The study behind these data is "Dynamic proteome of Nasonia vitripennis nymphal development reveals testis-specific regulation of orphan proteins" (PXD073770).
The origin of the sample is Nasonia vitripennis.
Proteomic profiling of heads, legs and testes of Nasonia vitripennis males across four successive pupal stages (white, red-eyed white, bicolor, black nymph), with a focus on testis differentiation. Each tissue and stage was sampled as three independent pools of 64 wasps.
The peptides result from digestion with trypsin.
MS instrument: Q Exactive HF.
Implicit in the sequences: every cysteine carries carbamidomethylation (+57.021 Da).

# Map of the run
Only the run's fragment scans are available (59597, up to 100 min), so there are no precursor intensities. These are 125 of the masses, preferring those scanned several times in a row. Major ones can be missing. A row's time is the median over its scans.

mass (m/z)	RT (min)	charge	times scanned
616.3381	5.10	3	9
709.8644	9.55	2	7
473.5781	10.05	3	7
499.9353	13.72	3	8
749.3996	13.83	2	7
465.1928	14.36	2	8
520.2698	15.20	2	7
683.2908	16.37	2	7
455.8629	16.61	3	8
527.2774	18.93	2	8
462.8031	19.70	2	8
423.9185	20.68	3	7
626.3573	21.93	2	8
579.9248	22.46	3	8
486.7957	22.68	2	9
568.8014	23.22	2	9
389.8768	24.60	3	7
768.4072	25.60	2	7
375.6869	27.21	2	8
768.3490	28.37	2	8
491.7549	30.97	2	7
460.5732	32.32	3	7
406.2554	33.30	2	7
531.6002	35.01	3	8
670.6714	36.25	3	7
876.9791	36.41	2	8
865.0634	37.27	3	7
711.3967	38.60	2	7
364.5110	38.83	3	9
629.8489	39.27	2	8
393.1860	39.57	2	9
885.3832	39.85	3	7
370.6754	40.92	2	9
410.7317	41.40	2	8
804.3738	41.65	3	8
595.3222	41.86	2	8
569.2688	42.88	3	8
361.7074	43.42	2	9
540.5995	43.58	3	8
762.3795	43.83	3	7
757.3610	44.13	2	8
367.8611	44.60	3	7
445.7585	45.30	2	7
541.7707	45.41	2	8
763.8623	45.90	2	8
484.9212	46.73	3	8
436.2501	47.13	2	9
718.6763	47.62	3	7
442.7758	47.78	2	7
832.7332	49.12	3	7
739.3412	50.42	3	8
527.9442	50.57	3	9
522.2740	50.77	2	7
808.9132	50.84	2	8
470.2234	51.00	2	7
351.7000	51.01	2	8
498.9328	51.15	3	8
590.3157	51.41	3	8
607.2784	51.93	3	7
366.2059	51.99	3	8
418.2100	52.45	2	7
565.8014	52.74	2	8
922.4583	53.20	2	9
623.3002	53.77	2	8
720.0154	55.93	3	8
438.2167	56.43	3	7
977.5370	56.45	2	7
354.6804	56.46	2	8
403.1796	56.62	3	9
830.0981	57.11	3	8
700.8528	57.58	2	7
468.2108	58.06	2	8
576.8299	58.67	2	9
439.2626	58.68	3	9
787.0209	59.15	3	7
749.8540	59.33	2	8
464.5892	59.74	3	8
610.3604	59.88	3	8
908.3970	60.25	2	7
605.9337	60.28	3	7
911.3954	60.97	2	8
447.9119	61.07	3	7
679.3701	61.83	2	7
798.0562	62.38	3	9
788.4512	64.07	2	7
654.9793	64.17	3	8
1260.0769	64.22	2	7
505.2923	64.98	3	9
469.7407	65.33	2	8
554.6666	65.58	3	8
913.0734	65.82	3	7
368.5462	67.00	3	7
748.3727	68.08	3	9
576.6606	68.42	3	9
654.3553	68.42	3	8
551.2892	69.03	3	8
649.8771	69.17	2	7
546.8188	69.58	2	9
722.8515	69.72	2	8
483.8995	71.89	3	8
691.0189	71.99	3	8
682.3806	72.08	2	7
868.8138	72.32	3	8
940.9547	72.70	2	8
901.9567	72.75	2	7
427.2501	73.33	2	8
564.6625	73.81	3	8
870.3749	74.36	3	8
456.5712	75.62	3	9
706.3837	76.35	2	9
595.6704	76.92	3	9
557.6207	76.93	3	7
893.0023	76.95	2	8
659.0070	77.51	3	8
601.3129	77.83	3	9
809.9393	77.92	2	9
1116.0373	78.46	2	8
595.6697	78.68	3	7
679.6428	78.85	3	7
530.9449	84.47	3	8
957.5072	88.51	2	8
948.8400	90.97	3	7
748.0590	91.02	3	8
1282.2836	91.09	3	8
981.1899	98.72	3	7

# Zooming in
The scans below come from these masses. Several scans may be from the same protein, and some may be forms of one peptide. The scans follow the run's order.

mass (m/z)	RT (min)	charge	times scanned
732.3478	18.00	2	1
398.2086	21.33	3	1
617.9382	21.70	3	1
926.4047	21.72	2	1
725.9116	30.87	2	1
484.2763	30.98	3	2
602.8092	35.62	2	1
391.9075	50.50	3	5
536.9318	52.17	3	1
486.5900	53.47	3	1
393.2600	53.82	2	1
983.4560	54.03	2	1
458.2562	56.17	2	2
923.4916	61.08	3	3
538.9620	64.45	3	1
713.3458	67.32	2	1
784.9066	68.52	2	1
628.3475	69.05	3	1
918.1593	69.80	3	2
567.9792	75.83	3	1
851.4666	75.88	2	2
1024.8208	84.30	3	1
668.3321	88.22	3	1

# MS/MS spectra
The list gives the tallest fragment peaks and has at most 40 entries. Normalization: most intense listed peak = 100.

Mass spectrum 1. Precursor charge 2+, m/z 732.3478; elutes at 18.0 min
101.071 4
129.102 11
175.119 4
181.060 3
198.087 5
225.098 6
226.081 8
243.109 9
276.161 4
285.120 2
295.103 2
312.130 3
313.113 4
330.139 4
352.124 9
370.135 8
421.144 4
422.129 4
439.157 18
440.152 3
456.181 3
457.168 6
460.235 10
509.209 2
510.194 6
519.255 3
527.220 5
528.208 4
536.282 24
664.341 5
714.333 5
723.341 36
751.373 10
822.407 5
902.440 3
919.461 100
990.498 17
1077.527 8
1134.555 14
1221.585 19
Annotation: 175.12 -> y1 +R; 536.28 -> y4 +PYT; 664.34 -> y5 +Q; 751.37 -> y6 +S; 822.41 -> y7 +A; 919.46 -> y8 +P; 460.24 -> y8(2+); 990.50 -> y9 +A; 1077.53 -> y10 +S; 1134.56 -> y11 +G; 1221.59 -> y12 +S; 243.11 -> b2 +QN; 330.14 -> b3 +S; 519.26 -> y4-NH3; 902.44 -> y8-NH3; 225.10 -> b2-H2O; 226.08 -> b2-NH3; 312.13 -> b3-H2O; 313.11 -> b3-NH3; 370.14 -> b4-NH3; 456.18 -> b5-H2O; 457.17 -> b5-NH3; 527.22 -> b6-H2O; 528.21 -> b6-NH3; 101.07 -> a1; 723.34 -> prec-H2O(2+)
Top candidate: QNSGSAPASQPYTR [0.99]
From: Coronin (A0A7M7LRS6)

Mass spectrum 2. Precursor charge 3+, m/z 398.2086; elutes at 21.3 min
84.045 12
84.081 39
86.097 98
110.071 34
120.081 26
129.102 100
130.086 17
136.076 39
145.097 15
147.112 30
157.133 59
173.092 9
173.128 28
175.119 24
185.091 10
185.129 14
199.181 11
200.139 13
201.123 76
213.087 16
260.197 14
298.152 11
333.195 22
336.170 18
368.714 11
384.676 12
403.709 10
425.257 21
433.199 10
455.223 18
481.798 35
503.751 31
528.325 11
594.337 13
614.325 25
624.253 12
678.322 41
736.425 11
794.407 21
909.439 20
Annotation: 175.12 -> y1 +R; 678.32 -> y6; 403.71 -> y7(2+) +K; 201.12 -> b2 +VT; 614.33 -> y6-CH4SO; 594.34 -> b5-H2O; 333.20 -> b6-H2O(2+); 173.13 -> a2; 84.08 -> K-NH3 immonium
Top candidate: VTWKPAM(ox)TSR [0.90]
From: Coronin (A0A7M7LRS6)

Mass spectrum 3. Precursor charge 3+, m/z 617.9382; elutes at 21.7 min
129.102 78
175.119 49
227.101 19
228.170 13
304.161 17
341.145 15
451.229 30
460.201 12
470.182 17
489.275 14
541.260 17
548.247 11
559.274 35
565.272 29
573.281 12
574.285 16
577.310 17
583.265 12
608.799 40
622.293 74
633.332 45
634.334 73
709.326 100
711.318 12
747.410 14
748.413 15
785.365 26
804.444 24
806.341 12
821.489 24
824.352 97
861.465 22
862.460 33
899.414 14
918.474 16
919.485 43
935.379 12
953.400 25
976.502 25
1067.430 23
Annotation: 175.12 -> y1 +R; 304.16 -> y2 +E; 451.23 -> y3 +F; 565.27 -> y4 +N; 622.29 -> y5 +G; 709.33 -> y6 +S; 824.35 -> y7 +D; 953.40 -> y8 +E; 1067.43 -> y9 +N; 228.17 -> b2 +VK; 559.27 -> b5 +DES; 785.37 -> b7 +PE; 899.41 -> b8 +N; 548.25 -> y4-NH3; 806.34 -> y7-H2O; 935.38 -> y8-H2O; 541.26 -> b5-H2O; 227.10 -> internal PE; 341.15 -> internal PEN; 460.20 -> internal KDES
Top candidate: VKDESPENEDSGNFER [0.99]
From: Coronin (A0A7M7LRS6)

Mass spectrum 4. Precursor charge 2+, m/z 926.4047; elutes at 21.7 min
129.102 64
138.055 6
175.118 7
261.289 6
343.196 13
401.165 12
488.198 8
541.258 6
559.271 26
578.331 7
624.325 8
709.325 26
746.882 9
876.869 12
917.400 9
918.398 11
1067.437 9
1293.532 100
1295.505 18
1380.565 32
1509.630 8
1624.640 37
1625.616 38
The same neutral mass as scan 3, at another charge and at about the same time. Shared peaks include that scan's b5, y1, y6 and y9.
Annotation: 175.12 -> y1 +R; 709.33 -> y6; 1067.44 -> y9 +NED; 1293.53 -> y11 +PE; 1380.57 -> y12 +S; 1624.64 -> y14 +DE; 876.87 -> y15(2+) +K; 343.20 -> b3 +VKD; 559.27 -> b5 +ES; 541.26 -> b5-H2O; 917.40 -> prec-H2O(2+)
Top candidate: VKDESPENEDSGNFER [0.99]
From: Coronin (A0A7M7LRS6)

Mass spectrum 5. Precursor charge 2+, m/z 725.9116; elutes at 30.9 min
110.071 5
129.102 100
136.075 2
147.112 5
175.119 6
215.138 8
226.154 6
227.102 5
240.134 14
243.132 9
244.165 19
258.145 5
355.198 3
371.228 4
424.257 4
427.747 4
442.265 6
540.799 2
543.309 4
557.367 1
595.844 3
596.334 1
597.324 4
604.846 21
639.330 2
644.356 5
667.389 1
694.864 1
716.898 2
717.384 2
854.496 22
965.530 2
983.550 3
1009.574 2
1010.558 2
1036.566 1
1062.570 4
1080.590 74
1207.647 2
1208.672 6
Annotation: 147.11 -> y1 +K; 244.17 -> y2 +P; 442.27 -> y4 +PT; 543.31 -> y5 +T; 644.36 -> y6 +T; 854.50 -> y8 +PI; 427.75 -> y8(2+); 983.55 -> y9 +E; 1080.59 -> y10 +P; 540.80 -> y10(2+); 1208.67 -> y11 +K; 604.85 -> y11(2+); 243.13 -> b2 +LE; 371.23 -> b3 +K; 597.32 -> b5 +PE; 1207.65 -> b11; 129.10 -> y1-H2O; 226.15 -> y2-H2O; 424.26 -> y4-H2O; 965.53 -> y9-H2O; 1062.57 -> y10-H2O; 595.84 -> y11-H2O(2+); 596.33 -> y11-NH3(2+); 215.14 -> a2; 716.90 -> prec-H2O(2+); 717.38 -> prec-NH3(2+); 227.10 -> internal PE; 240.13 -> internal EK-H2O; 258.15 -> internal EK; 355.20 -> internal EKP; 639.33 -> internal PEPITT
Top candidate: LEKPEPITTPTPK [0.99]
From: Coronin (A0A7M7LRS6)

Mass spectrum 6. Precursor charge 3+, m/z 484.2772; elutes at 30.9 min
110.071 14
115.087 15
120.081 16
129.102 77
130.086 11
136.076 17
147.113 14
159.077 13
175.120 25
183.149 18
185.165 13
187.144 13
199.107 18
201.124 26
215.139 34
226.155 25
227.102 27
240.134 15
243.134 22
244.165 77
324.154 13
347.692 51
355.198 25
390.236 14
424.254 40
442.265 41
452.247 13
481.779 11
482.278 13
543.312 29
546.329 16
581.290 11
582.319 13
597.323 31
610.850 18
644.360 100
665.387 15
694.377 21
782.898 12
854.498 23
The same neutral mass as scan 5, in a different charge state and at about the same time. Shared peaks include that scan's b2, b5, y1, y2, y4, y5, y6 and y8.
Annotation: 147.11 -> y1 +K; 244.17 -> y2 +P; 442.27 -> y4 +PT; 543.31 -> y5 +T; 644.36 -> y6 +T; 854.50 -> y8 +PI; 243.13 -> b2 +LE; 597.32 -> b5 +KPE; 694.38 -> b6 +P; 347.69 -> b6(2+); 129.10 -> y1-H2O; 130.09 -> y1-NH3; 226.16 -> y2-H2O; 424.25 -> y4-H2O; 215.14 -> a2; 199.11 -> internal TP; 227.10 -> internal PE; 324.15 -> internal PEP; 355.20 -> internal EKP; 452.25 -> internal KPEP
Top candidate: LEKPEPITTPTPK [0.99]
From: Coronin (A0A7M7LRS6)

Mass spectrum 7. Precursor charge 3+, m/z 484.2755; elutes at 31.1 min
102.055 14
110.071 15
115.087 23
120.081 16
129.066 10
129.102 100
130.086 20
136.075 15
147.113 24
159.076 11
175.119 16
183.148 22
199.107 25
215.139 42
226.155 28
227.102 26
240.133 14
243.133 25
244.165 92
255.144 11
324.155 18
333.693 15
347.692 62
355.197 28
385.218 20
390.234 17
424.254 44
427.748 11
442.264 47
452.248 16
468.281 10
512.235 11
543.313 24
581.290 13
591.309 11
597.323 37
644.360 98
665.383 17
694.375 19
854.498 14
The same neutral mass as scan 5, at another charge and at about the same time. Shared peaks include scan 5's b5, y1, y2, y4, y5, y6, y8 and y8(2+).
Annotation: 147.11 -> y1 +K; 244.17 -> y2 +P; 442.26 -> y4 +PT; 543.31 -> y5 +T; 644.36 -> y6 +T; 854.50 -> y8 +PI; 427.75 -> y8(2+); 243.13 -> b2 +LE; 468.28 -> b4 +KP; 597.32 -> b5 +E; 694.38 -> b6 +P; 347.69 -> b6(2+); 129.10 -> y1-H2O; 130.09 -> y1-NH3; 226.16 -> y2-H2O; 424.25 -> y4-H2O; 215.14 -> a2; 199.11 -> internal TP; 227.10 -> internal PE; 324.16 -> internal PEP; 355.20 -> internal EKP; 452.25 -> internal KPEP; 102.06 -> E immonium
Top candidate: LEKPEPITTPTPK [0.99]
From: Coronin (A0A7M7LRS6)

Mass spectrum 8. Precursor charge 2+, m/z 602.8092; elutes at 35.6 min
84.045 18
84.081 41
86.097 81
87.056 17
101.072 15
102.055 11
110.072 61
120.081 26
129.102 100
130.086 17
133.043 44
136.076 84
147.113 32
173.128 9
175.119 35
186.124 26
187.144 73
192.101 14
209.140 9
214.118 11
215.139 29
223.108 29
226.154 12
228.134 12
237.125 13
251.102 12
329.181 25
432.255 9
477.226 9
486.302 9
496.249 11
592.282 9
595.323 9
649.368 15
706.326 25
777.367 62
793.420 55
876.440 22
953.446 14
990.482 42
Annotation: 175.12 -> y1 +R; 432.26 -> y4 +GIS; 592.28 -> y5 +C; 706.33 -> y6 +N; 777.37 -> y7 +A; 876.44 -> y8 +V; 990.48 -> y9 +N; 215.14 -> b2 +TL; 329.18 -> b3 +N; 595.32 -> b6-H2O; 187.14 -> a2; 86.10 -> L/I immonium; 87.06 -> N immonium; 133.04 -> C(cam) immonium
Top candidate: TLNVANCGISR [0.99]
From: Chaoptin (100119402, A0A7M7GDB0)

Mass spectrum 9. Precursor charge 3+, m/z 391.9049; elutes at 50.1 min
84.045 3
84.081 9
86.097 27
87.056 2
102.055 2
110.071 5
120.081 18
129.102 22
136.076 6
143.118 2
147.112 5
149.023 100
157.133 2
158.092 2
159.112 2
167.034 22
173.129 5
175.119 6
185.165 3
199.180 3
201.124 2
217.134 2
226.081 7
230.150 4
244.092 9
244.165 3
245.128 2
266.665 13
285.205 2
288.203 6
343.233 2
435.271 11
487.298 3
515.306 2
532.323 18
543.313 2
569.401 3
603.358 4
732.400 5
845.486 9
Annotation: 175.12 -> y1 +R; 288.20 -> y2 +L; 435.27 -> y3 +F; 532.32 -> y4 +P; 266.67 -> y4(2+); 603.36 -> y5 +A; 732.40 -> y6 +E; 845.49 -> y7 +L; 487.30 -> y8(2+) +K; 201.12 -> b2 +VT; 158.09 -> y1-NH3; 173.13 -> a2; 343.23 -> internal TKL; 84.05 -> E-H2O immonium; 84.08 -> K-NH3 immonium; 86.10 -> L/I immonium; 102.06 -> E immonium; 120.08 -> F immonium
Top candidate: VTKLEAPFLR [0.99]
From: Chaoptin (100119402, A0A7M7GDB0)

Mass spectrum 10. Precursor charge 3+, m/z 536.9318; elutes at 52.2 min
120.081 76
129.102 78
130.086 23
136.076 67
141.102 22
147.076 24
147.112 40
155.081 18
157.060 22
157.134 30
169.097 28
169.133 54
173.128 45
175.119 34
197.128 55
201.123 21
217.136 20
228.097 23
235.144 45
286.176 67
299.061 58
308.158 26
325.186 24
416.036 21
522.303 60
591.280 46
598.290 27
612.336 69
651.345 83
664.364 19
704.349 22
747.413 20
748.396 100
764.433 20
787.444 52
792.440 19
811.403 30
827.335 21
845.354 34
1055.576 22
Annotation: 175.12 -> y1 +R; 522.30 -> y4 +SFI; 651.35 -> y5 +E; 764.43 -> y6 +L; 598.29 -> b5; 845.35 -> b7 +CS; 120.08 -> F immonium
Top candidate: RPQTDCSLESFIR [0.90]
From: Arf-GAP domain-containing protein (100120440, A0A7M7M259)

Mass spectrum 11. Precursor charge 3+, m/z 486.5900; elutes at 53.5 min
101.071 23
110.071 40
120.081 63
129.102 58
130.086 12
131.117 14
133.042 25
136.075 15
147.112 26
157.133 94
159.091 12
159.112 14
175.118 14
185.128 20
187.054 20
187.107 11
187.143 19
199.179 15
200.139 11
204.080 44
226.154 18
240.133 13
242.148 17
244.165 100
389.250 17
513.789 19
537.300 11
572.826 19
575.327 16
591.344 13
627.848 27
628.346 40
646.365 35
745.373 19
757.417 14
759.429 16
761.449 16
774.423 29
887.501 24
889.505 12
Annotation: 147.11 -> y1 +K; 244.17 -> y2 +P; 591.34 -> y5 +SFL; 761.45 -> y7 +GL; 889.51 -> y8 +Q; 513.79 -> y9(2+) +H; 129.10 -> y1-H2O; 130.09 -> y1-NH3; 226.15 -> y2-H2O; 133.04 -> a1; 204.08 -> a2; 101.07 -> Q immonium; 110.07 -> H immonium; 120.08 -> F immonium
Top candidate: CASLHQGLSFLPK [0.99]
From: Coronin (A0A7M7LRS6)
Probably co-isolated: ALQASVLQAWGGKK/3 at m/z 486.28, with 185.13 -> b2; 389.25 -> y4; 575.33 -> y5; 646.37 -> y6; 774.42 -> y7; 887.50 -> y8

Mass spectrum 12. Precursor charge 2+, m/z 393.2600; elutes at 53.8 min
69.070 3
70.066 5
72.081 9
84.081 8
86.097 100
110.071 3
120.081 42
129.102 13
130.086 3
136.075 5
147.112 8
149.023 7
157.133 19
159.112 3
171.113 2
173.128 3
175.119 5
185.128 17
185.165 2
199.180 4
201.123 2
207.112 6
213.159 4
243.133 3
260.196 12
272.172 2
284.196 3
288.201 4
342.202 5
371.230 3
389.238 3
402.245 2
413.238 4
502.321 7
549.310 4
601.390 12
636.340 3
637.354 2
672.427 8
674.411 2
Annotation: 147.11 -> y1 +K; 260.20 -> y2 +L; 389.24 -> y3 +E; 502.32 -> y4 +L; 601.39 -> y5 +V; 672.43 -> y6 +A; 185.13 -> b2 +IA; 284.20 -> b3 +V; 129.10 -> y1-H2O; 130.09 -> y1-NH3; 371.23 -> y3-H2O; 157.13 -> a2; 171.11 -> internal AV; 185.17 -> internal VL-CO; 213.16 -> internal VL; 243.13 -> internal LE; 342.20 -> internal VLE; 413.24 -> internal AVLE; 72.08 -> V immonium; 84.08 -> K-NH3 immonium; 86.10 -> L/I immonium
Top candidate: IAVLELK [0.98]
From: Coronin (A0A7M7LRS6)

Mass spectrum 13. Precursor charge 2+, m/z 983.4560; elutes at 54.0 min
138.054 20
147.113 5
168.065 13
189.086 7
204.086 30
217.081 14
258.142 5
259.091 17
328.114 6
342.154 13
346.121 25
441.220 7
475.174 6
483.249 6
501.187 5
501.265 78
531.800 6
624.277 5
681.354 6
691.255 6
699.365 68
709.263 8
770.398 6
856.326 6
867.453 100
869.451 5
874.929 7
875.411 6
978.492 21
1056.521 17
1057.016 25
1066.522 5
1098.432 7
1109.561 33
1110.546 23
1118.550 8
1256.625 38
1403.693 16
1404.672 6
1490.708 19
Annotation: 147.11 -> y1 +K; 501.27 -> y4 +PQE; 699.37 -> y6 +PT; 770.40 -> y7 +A; 867.45 -> y8 +P; 1109.56 -> y10 +NQ; 1256.63 -> y11 +F; 1403.69 -> y12 +F; 1490.71 -> y13 +S; 217.08 -> b2 +SE; 346.12 -> b3 +E; 475.17 -> b4 +E; 709.26 -> b6 +SF; 856.33 -> b7 +F; 1098.43 -> b9 +NQ; 258.14 -> y2-H2O; 483.25 -> y4-H2O; 681.35 -> y6-H2O; 978.49 -> y9-NH3; 328.11 -> b3-H2O; 691.26 -> b6-H2O; 189.09 -> a2; 259.09 -> internal EE
Top candidate: SEEESFFNQPAPTPQEK selected as M+1 [0.99]
From: Arf-GAP domain-containing protein (100120440, A0A7M7M259)

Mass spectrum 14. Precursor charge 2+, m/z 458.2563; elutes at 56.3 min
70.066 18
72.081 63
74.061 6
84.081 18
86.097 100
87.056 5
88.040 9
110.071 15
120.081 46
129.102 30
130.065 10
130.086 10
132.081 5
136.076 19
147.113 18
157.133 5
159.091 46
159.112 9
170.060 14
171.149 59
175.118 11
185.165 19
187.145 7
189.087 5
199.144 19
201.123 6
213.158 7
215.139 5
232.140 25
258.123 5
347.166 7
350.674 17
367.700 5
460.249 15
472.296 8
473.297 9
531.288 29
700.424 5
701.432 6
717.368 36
Annotation: 175.12 -> y1 +R; 232.14 -> y2 +G; 347.17 -> y3 +D; 460.25 -> y4 +L; 531.29 -> y5 +A; 717.37 -> y6 +W; 199.14 -> b2 +VV; 350.67 -> y6-NH3(2+); 171.15 -> a2; 258.12 -> internal WA; 72.08 -> V immonium; 86.10 -> L/I immonium; 88.04 -> D immonium; 159.09 -> W immonium
Top candidate: VVWALDGR [0.99]
From: Coronin (A0A7M7LRS6)

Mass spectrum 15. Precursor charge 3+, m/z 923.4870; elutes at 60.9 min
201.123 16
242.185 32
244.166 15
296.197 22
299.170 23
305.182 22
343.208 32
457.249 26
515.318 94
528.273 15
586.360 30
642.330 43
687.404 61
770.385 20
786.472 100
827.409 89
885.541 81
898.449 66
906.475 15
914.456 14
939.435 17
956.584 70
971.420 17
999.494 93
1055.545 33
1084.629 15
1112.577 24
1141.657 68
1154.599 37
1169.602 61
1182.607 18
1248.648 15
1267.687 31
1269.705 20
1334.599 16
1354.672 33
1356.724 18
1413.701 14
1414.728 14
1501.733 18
Annotation: 305.18 -> y3 +SAK; 515.32 -> y5 +PI; 586.36 -> y6 +A; 687.40 -> y7 +T; 786.47 -> y8 +V; 885.54 -> y9 +V; 956.58 -> y10 +A; 1084.63 -> y11 +Q; 1141.66 -> y12 +G; 1269.71 -> y13 +Q; 1356.72 -> y14 +S; 201.12 -> b2 +IS; 1182.61 -> b11; 642.33 -> b12(2+) +T; 296.20 -> b3-H2O; 242.19 -> internal LK; 299.17 -> internal QAV
Top candidate: ISLKPPGM(ox)DNLTESQGQAVVTAPISAK [0.99]
From: Coronin (A0A7M7LRS6)

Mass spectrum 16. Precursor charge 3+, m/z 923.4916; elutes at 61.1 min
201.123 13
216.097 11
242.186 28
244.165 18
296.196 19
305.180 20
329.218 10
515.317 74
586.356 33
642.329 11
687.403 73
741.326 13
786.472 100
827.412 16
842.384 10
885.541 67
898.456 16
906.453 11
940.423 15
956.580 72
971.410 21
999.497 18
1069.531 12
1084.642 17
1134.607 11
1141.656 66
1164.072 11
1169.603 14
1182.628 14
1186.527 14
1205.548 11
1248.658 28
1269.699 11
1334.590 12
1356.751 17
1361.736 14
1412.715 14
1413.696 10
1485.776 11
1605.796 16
The same precursor as scan 15 and at about the same time. Shared peaks include that scan's y7, y8, y9, y10, y11, y12, y13 and y14.
Annotation: 305.18 -> y3 +SAK; 515.32 -> y5 +PI; 586.36 -> y6 +A; 687.40 -> y7 +T; 786.47 -> y8 +V; 885.54 -> y9 +V; 956.58 -> y10 +A; 1084.64 -> y11 +Q; 1141.66 -> y12 +G; 1269.70 -> y13 +Q; 1356.75 -> y14 +S; 1485.78 -> y15 +E; 1164.07 -> y23(2+); 201.12 -> b2 +IS; 1069.53 -> b10; 1182.63 -> b11 +L; 642.33 -> b12(2+) +T; 1412.72 -> b13 +E; 296.20 -> b3-H2O; 216.10 -> internal SQ; 242.19 -> internal LK; 329.22 -> internal SLK
Top candidate: ISLKPPGM(ox)DNLTESQGQAVVTAPISAK [0.99]
From: Coronin (A0A7M7LRS6)

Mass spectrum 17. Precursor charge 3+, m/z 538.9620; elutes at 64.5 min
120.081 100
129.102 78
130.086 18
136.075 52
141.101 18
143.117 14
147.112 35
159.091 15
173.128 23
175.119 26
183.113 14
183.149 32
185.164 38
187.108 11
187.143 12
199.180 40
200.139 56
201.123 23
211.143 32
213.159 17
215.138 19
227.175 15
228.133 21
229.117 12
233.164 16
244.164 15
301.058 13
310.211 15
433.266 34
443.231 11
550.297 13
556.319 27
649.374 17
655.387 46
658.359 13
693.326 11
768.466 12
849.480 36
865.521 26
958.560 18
Annotation: 147.11 -> y1 +K; 958.56 -> y9; 658.36 -> y12(2+) +DLE; 129.10 -> y1-H2O; 130.09 -> y1-NH3; 159.09 -> W immonium
Top candidate: IWDLEPLKSGESIK [0.60]
From: Coronin (A0A7M7LRS6), if the peptide is right

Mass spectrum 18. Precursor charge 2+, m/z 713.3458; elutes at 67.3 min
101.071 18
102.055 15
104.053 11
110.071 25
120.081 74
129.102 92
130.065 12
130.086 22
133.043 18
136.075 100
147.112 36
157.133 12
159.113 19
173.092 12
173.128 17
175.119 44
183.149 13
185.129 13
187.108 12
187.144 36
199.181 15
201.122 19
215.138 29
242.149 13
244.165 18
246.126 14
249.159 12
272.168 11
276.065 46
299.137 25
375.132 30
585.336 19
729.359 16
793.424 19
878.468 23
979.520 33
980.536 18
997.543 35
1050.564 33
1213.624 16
Annotation: 175.12 -> y1 +R; 793.42 -> y7; 979.52 -> y9 +SV; 1050.56 -> y10 +A; 276.07 -> b2 +CD; 375.13 -> b3 +V; 133.04 -> a1; 102.06 -> E immonium; 120.08 -> F immonium
Top candidate: CDVASVEFASALR selected as M+1 [0.70]
From: Coronin (A0A7M7LRS6), if the peptide is right

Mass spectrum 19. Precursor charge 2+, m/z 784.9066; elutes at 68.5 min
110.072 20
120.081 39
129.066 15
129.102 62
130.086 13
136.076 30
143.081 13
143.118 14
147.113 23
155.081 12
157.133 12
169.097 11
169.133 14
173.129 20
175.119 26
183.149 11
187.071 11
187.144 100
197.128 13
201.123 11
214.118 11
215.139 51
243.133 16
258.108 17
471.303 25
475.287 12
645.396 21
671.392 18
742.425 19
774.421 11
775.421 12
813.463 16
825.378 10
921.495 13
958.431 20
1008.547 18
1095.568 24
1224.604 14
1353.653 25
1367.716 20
Annotation: 147.11 -> y1 +K; 475.29 -> y4 +TNL; 645.40 -> y6 +GL; 774.42 -> y7 +E; 921.50 -> y8 +F; 1008.55 -> y9 +S; 1095.57 -> y10 +S; 1224.60 -> y11 +E; 1353.65 -> y12 +E; 215.14 -> b2 +TI; 129.10 -> y1-H2O; 130.09 -> y1-NH3; 197.13 -> b2-H2O; 187.14 -> a2; 187.07 -> internal EG; 243.13 -> internal IE; 120.08 -> F immonium; 775.42 -> y7+i
Top candidate: TIEESSFEGLTNLK selected as M+1 [0.90]
From: Chaoptin (100119402, A0A7M7GDB0)

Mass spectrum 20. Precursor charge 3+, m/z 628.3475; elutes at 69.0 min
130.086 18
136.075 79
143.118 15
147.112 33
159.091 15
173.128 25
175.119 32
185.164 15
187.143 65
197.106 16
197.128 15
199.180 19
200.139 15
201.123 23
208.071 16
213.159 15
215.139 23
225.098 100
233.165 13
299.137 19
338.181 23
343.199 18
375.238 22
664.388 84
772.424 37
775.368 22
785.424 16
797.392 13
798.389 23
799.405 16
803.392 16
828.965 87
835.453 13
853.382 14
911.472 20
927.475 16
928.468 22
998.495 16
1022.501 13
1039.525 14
Annotation: 175.12 -> y1 +R; 375.24 -> y3 +LS; 664.39 -> y11(2+); 772.42 -> y13(2+) +TD; 828.97 -> y14(2+) +L; 225.10 -> b2 +SH; 338.18 -> b3 +L; 343.20 -> y6-NH3(2+); 197.11 -> a2
Top candidate: SHLTDLRDLQVLDLSR selected as M+2 [0.90]
From: Chaoptin (100119402, A0A7M7GDB0)

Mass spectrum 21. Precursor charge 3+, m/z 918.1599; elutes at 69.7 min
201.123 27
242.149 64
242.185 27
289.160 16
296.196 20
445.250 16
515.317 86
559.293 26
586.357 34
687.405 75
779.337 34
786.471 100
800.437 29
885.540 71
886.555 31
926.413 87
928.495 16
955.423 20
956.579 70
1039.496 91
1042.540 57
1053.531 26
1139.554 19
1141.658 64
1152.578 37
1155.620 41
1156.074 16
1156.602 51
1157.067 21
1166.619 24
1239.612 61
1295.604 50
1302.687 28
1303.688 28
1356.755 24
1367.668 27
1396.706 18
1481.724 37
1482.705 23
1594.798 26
Against scan 15, this peptide measures about 15.98 Da lighter. The peaks in common include scan 15's b2, y5, y6, y7, y8, y9, y10 and y12. Moved by the same mass: that scan's b11 to 1166.62.
Annotation: 515.32 -> y5; 586.36 -> y6 +A; 687.41 -> y7 +T; 786.47 -> y8 +V; 885.54 -> y9 +V; 956.58 -> y10 +A; 1141.66 -> y12 +GQ; 1356.76 -> y14 +SQ; 1156.07 -> y23(2+); 201.12 -> b2 +IS; 1053.53 -> b10; 1166.62 -> b11 +L; 1396.71 -> b13 +TE; 1303.69 -> b26(2+); 296.20 -> b3-H2O; 1594.80 -> b15-NH3; 242.19 -> internal LK
Top candidate: ISLKPPGMDNLTESQGQAVVTAPISAK [0.99]
From: Coronin (A0A7M7LRS6)
Probably co-isolated: LQINQSIIFCNTTQR/2 at m/z 918.48, with 242.15 -> b2; 926.41 -> y7; 1039.50 -> y8; 1152.58 -> y9; 1239.61 -> y10; 1367.67 -> y11; 1481.72 -> y12

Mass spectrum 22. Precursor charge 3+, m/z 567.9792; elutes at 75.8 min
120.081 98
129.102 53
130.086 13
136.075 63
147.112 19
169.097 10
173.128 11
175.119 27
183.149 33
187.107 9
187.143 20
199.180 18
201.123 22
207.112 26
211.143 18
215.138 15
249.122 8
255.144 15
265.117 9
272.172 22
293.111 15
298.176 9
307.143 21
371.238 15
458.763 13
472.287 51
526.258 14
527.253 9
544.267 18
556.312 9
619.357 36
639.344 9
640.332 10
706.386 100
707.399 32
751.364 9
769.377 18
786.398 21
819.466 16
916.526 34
Annotation: 175.12 -> y1 +R; 272.17 -> y2 +P; 371.24 -> y3 +V; 472.29 -> y4 +T; 619.36 -> y5 +F; 706.39 -> y6 +S; 819.47 -> y7 +L; 916.53 -> y8 +P; 458.76 -> y8(2+); 215.14 -> b2 +LT; 544.27 -> b5 +NNT; 786.40 -> b7 +IE; 255.14 -> y2-NH3; 526.26 -> b5-H2O; 527.25 -> b5-NH3; 639.34 -> b6-H2O; 640.33 -> b6-NH3; 769.38 -> b7-NH3; 187.14 -> a2; 173.13 -> internal LS-CO; 183.15 -> internal PL-CO; 201.12 -> internal LS; 211.14 -> internal PL; 249.12 -> internal FT; 298.18 -> internal PLS; 120.08 -> F immonium
Top candidate: LTNNTIEPLSFTVPR [0.99]
From: Coronin (A0A7M7LRS6)

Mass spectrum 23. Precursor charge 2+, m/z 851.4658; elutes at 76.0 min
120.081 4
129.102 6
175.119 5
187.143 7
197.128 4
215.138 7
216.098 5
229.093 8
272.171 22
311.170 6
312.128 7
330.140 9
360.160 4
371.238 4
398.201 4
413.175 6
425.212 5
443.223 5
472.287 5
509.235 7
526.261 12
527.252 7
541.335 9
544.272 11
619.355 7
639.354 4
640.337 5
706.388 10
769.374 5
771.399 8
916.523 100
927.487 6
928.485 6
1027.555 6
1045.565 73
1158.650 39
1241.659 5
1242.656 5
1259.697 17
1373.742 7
The same neutral mass as scan 22, at another charge and at about the same time. Shared peaks include scan 22's b5, y1, y2, y3, y4, y5, y6 and y8.
Annotation: 175.12 -> y1 +R; 272.17 -> y2 +P; 371.24 -> y3 +V; 472.29 -> y4 +T; 619.36 -> y5 +F; 706.39 -> y6 +S; 916.52 -> y8 +PL; 1045.57 -> y9 +E; 1158.65 -> y10 +I; 1259.70 -> y11 +T; 1373.74 -> y12 +N; 215.14 -> b2 +LT; 443.22 -> b4 +NN; 544.27 -> b5 +T; 1027.56 -> y9-H2O; 197.13 -> b2-H2O; 311.17 -> b3-H2O; 425.21 -> b4-H2O; 526.26 -> b5-H2O; 769.37 -> b7-NH3; 187.14 -> a2; 216.10 -> internal TN; 229.09 -> internal NN; 312.13 -> internal TNN-H2O; 330.14 -> internal TNN; 120.08 -> F immonium
Top candidate: LTNNTIEPLSFTVPR [0.99]
From: Coronin (A0A7M7LRS6)

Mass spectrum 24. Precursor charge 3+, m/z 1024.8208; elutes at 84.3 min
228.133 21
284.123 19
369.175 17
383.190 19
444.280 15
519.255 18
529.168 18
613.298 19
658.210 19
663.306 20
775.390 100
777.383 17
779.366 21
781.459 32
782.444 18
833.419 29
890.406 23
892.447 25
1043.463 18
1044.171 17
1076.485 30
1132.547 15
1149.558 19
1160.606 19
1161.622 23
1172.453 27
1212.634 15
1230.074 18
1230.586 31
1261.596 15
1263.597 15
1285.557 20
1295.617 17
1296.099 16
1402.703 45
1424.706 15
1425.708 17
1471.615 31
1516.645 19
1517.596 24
Annotation: 890.41 -> y7; 1076.49 -> y8 +W; 1230.07 -> y21(2+); 383.19 -> b4; 613.30 -> b6 +VM; 369.18 -> internal PDGV; 1230.59 -> y21(2+)+i
Top candidate: LPDGVMPALVHGATVM(ox)DFQWDPFNNQR selected as M+1 [0.55]
From: Coronin (A0A7M7LRS6), if the peptide is right

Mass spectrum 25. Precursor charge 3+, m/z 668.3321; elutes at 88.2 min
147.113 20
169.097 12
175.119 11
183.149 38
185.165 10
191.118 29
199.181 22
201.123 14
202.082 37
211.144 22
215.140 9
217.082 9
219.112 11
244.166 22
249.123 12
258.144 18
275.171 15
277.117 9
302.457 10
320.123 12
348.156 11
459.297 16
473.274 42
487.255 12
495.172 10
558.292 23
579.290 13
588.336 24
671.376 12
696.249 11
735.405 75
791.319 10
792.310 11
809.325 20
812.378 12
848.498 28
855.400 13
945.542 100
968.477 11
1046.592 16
Annotation: none made
Top candidate: no confident match

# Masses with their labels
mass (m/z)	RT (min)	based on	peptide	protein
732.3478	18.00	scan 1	QNSGSAPASQPYTR	Coronin (A0A7M7LRS6)
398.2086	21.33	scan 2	VTWKPAM(ox)TSR	Coronin (A0A7M7LRS6)
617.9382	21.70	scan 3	VKDESPENEDSGNFER	Coronin (A0A7M7LRS6)
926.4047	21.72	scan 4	VKDESPENEDSGNFER	Coronin (A0A7M7LRS6)
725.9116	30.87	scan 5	LEKPEPITTPTPK	Coronin (A0A7M7LRS6)
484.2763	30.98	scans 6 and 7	LEKPEPITTPTPK	Coronin (A0A7M7LRS6)
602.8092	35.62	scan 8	TLNVANCGISR	Chaoptin (A0A7M7GDB0)
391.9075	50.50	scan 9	VTKLEAPFLR	Chaoptin (A0A7M7GDB0)
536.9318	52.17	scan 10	RPQTDCSLESFIR	Arf-GAP domain-containing protein (A0A7M7M259)
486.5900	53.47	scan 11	CASLHQGLSFLPK	Coronin (A0A7M7LRS6)
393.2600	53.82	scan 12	IAVLELK	Coronin (A0A7M7LRS6)
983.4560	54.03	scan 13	SEEESFFNQPAPTPQEK selected as M+1	Arf-GAP domain-containing protein (A0A7M7M259)
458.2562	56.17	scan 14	VVWALDGR	Coronin (A0A7M7LRS6)
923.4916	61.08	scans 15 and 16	ISLKPPGM(ox)DNLTESQGQAVVTAPISAK	Coronin (A0A7M7LRS6)
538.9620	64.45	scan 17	IWDLEPLKSGESIK (uncertain)	Coronin (A0A7M7LRS6), if the peptide is right
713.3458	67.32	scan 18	CDVASVEFASALR selected as M+1 (uncertain)	Coronin (A0A7M7LRS6), if the peptide is right
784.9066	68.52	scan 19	TIEESSFEGLTNLK selected as M+1	Chaoptin (A0A7M7GDB0)
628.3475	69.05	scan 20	SHLTDLRDLQVLDLSR selected as M+2	Chaoptin (A0A7M7GDB0)
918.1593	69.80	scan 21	ISLKPPGMDNLTESQGQAVVTAPISAK	Coronin (A0A7M7LRS6)
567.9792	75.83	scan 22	LTNNTIEPLSFTVPR	Coronin (A0A7M7LRS6)
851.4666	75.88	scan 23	LTNNTIEPLSFTVPR	Coronin (A0A7M7LRS6)
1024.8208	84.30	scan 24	LPDGVMPALVHGATVM(ox)DFQWDPFNNQR selected as M+1 (uncertain)	Coronin (A0A7M7LRS6), if the peptide is right
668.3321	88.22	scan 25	no label	-

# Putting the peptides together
- Scans 1, 2, 3, 4, 5, 6, 7, 11, 12, 14, 15, 16, 21, 22 and 23: 9 peptides of Coronin (A0A7M7LRS6). These scans cover residues 639-654, 726-738, 799-805, 970-977, 1057-1069, 1085-1099, 1115-1124 and 1137-1177 of its 1223 residues. Scans 17, 18 and 24 may belong here too.
- Scans 8, 9, 19 and 20: 4 peptides of Chaoptin (100119402, A0A7M7GDB0). These scans cover residues 318-333, 362-375 and 855-875 of its 1358 residues.
- Scans 10 and 13: 2 peptides of Arf-GAP domain-containing protein (100120440, A0A7M7M259). These scans cover residues 107-119 and 268-284 of its 473 residues.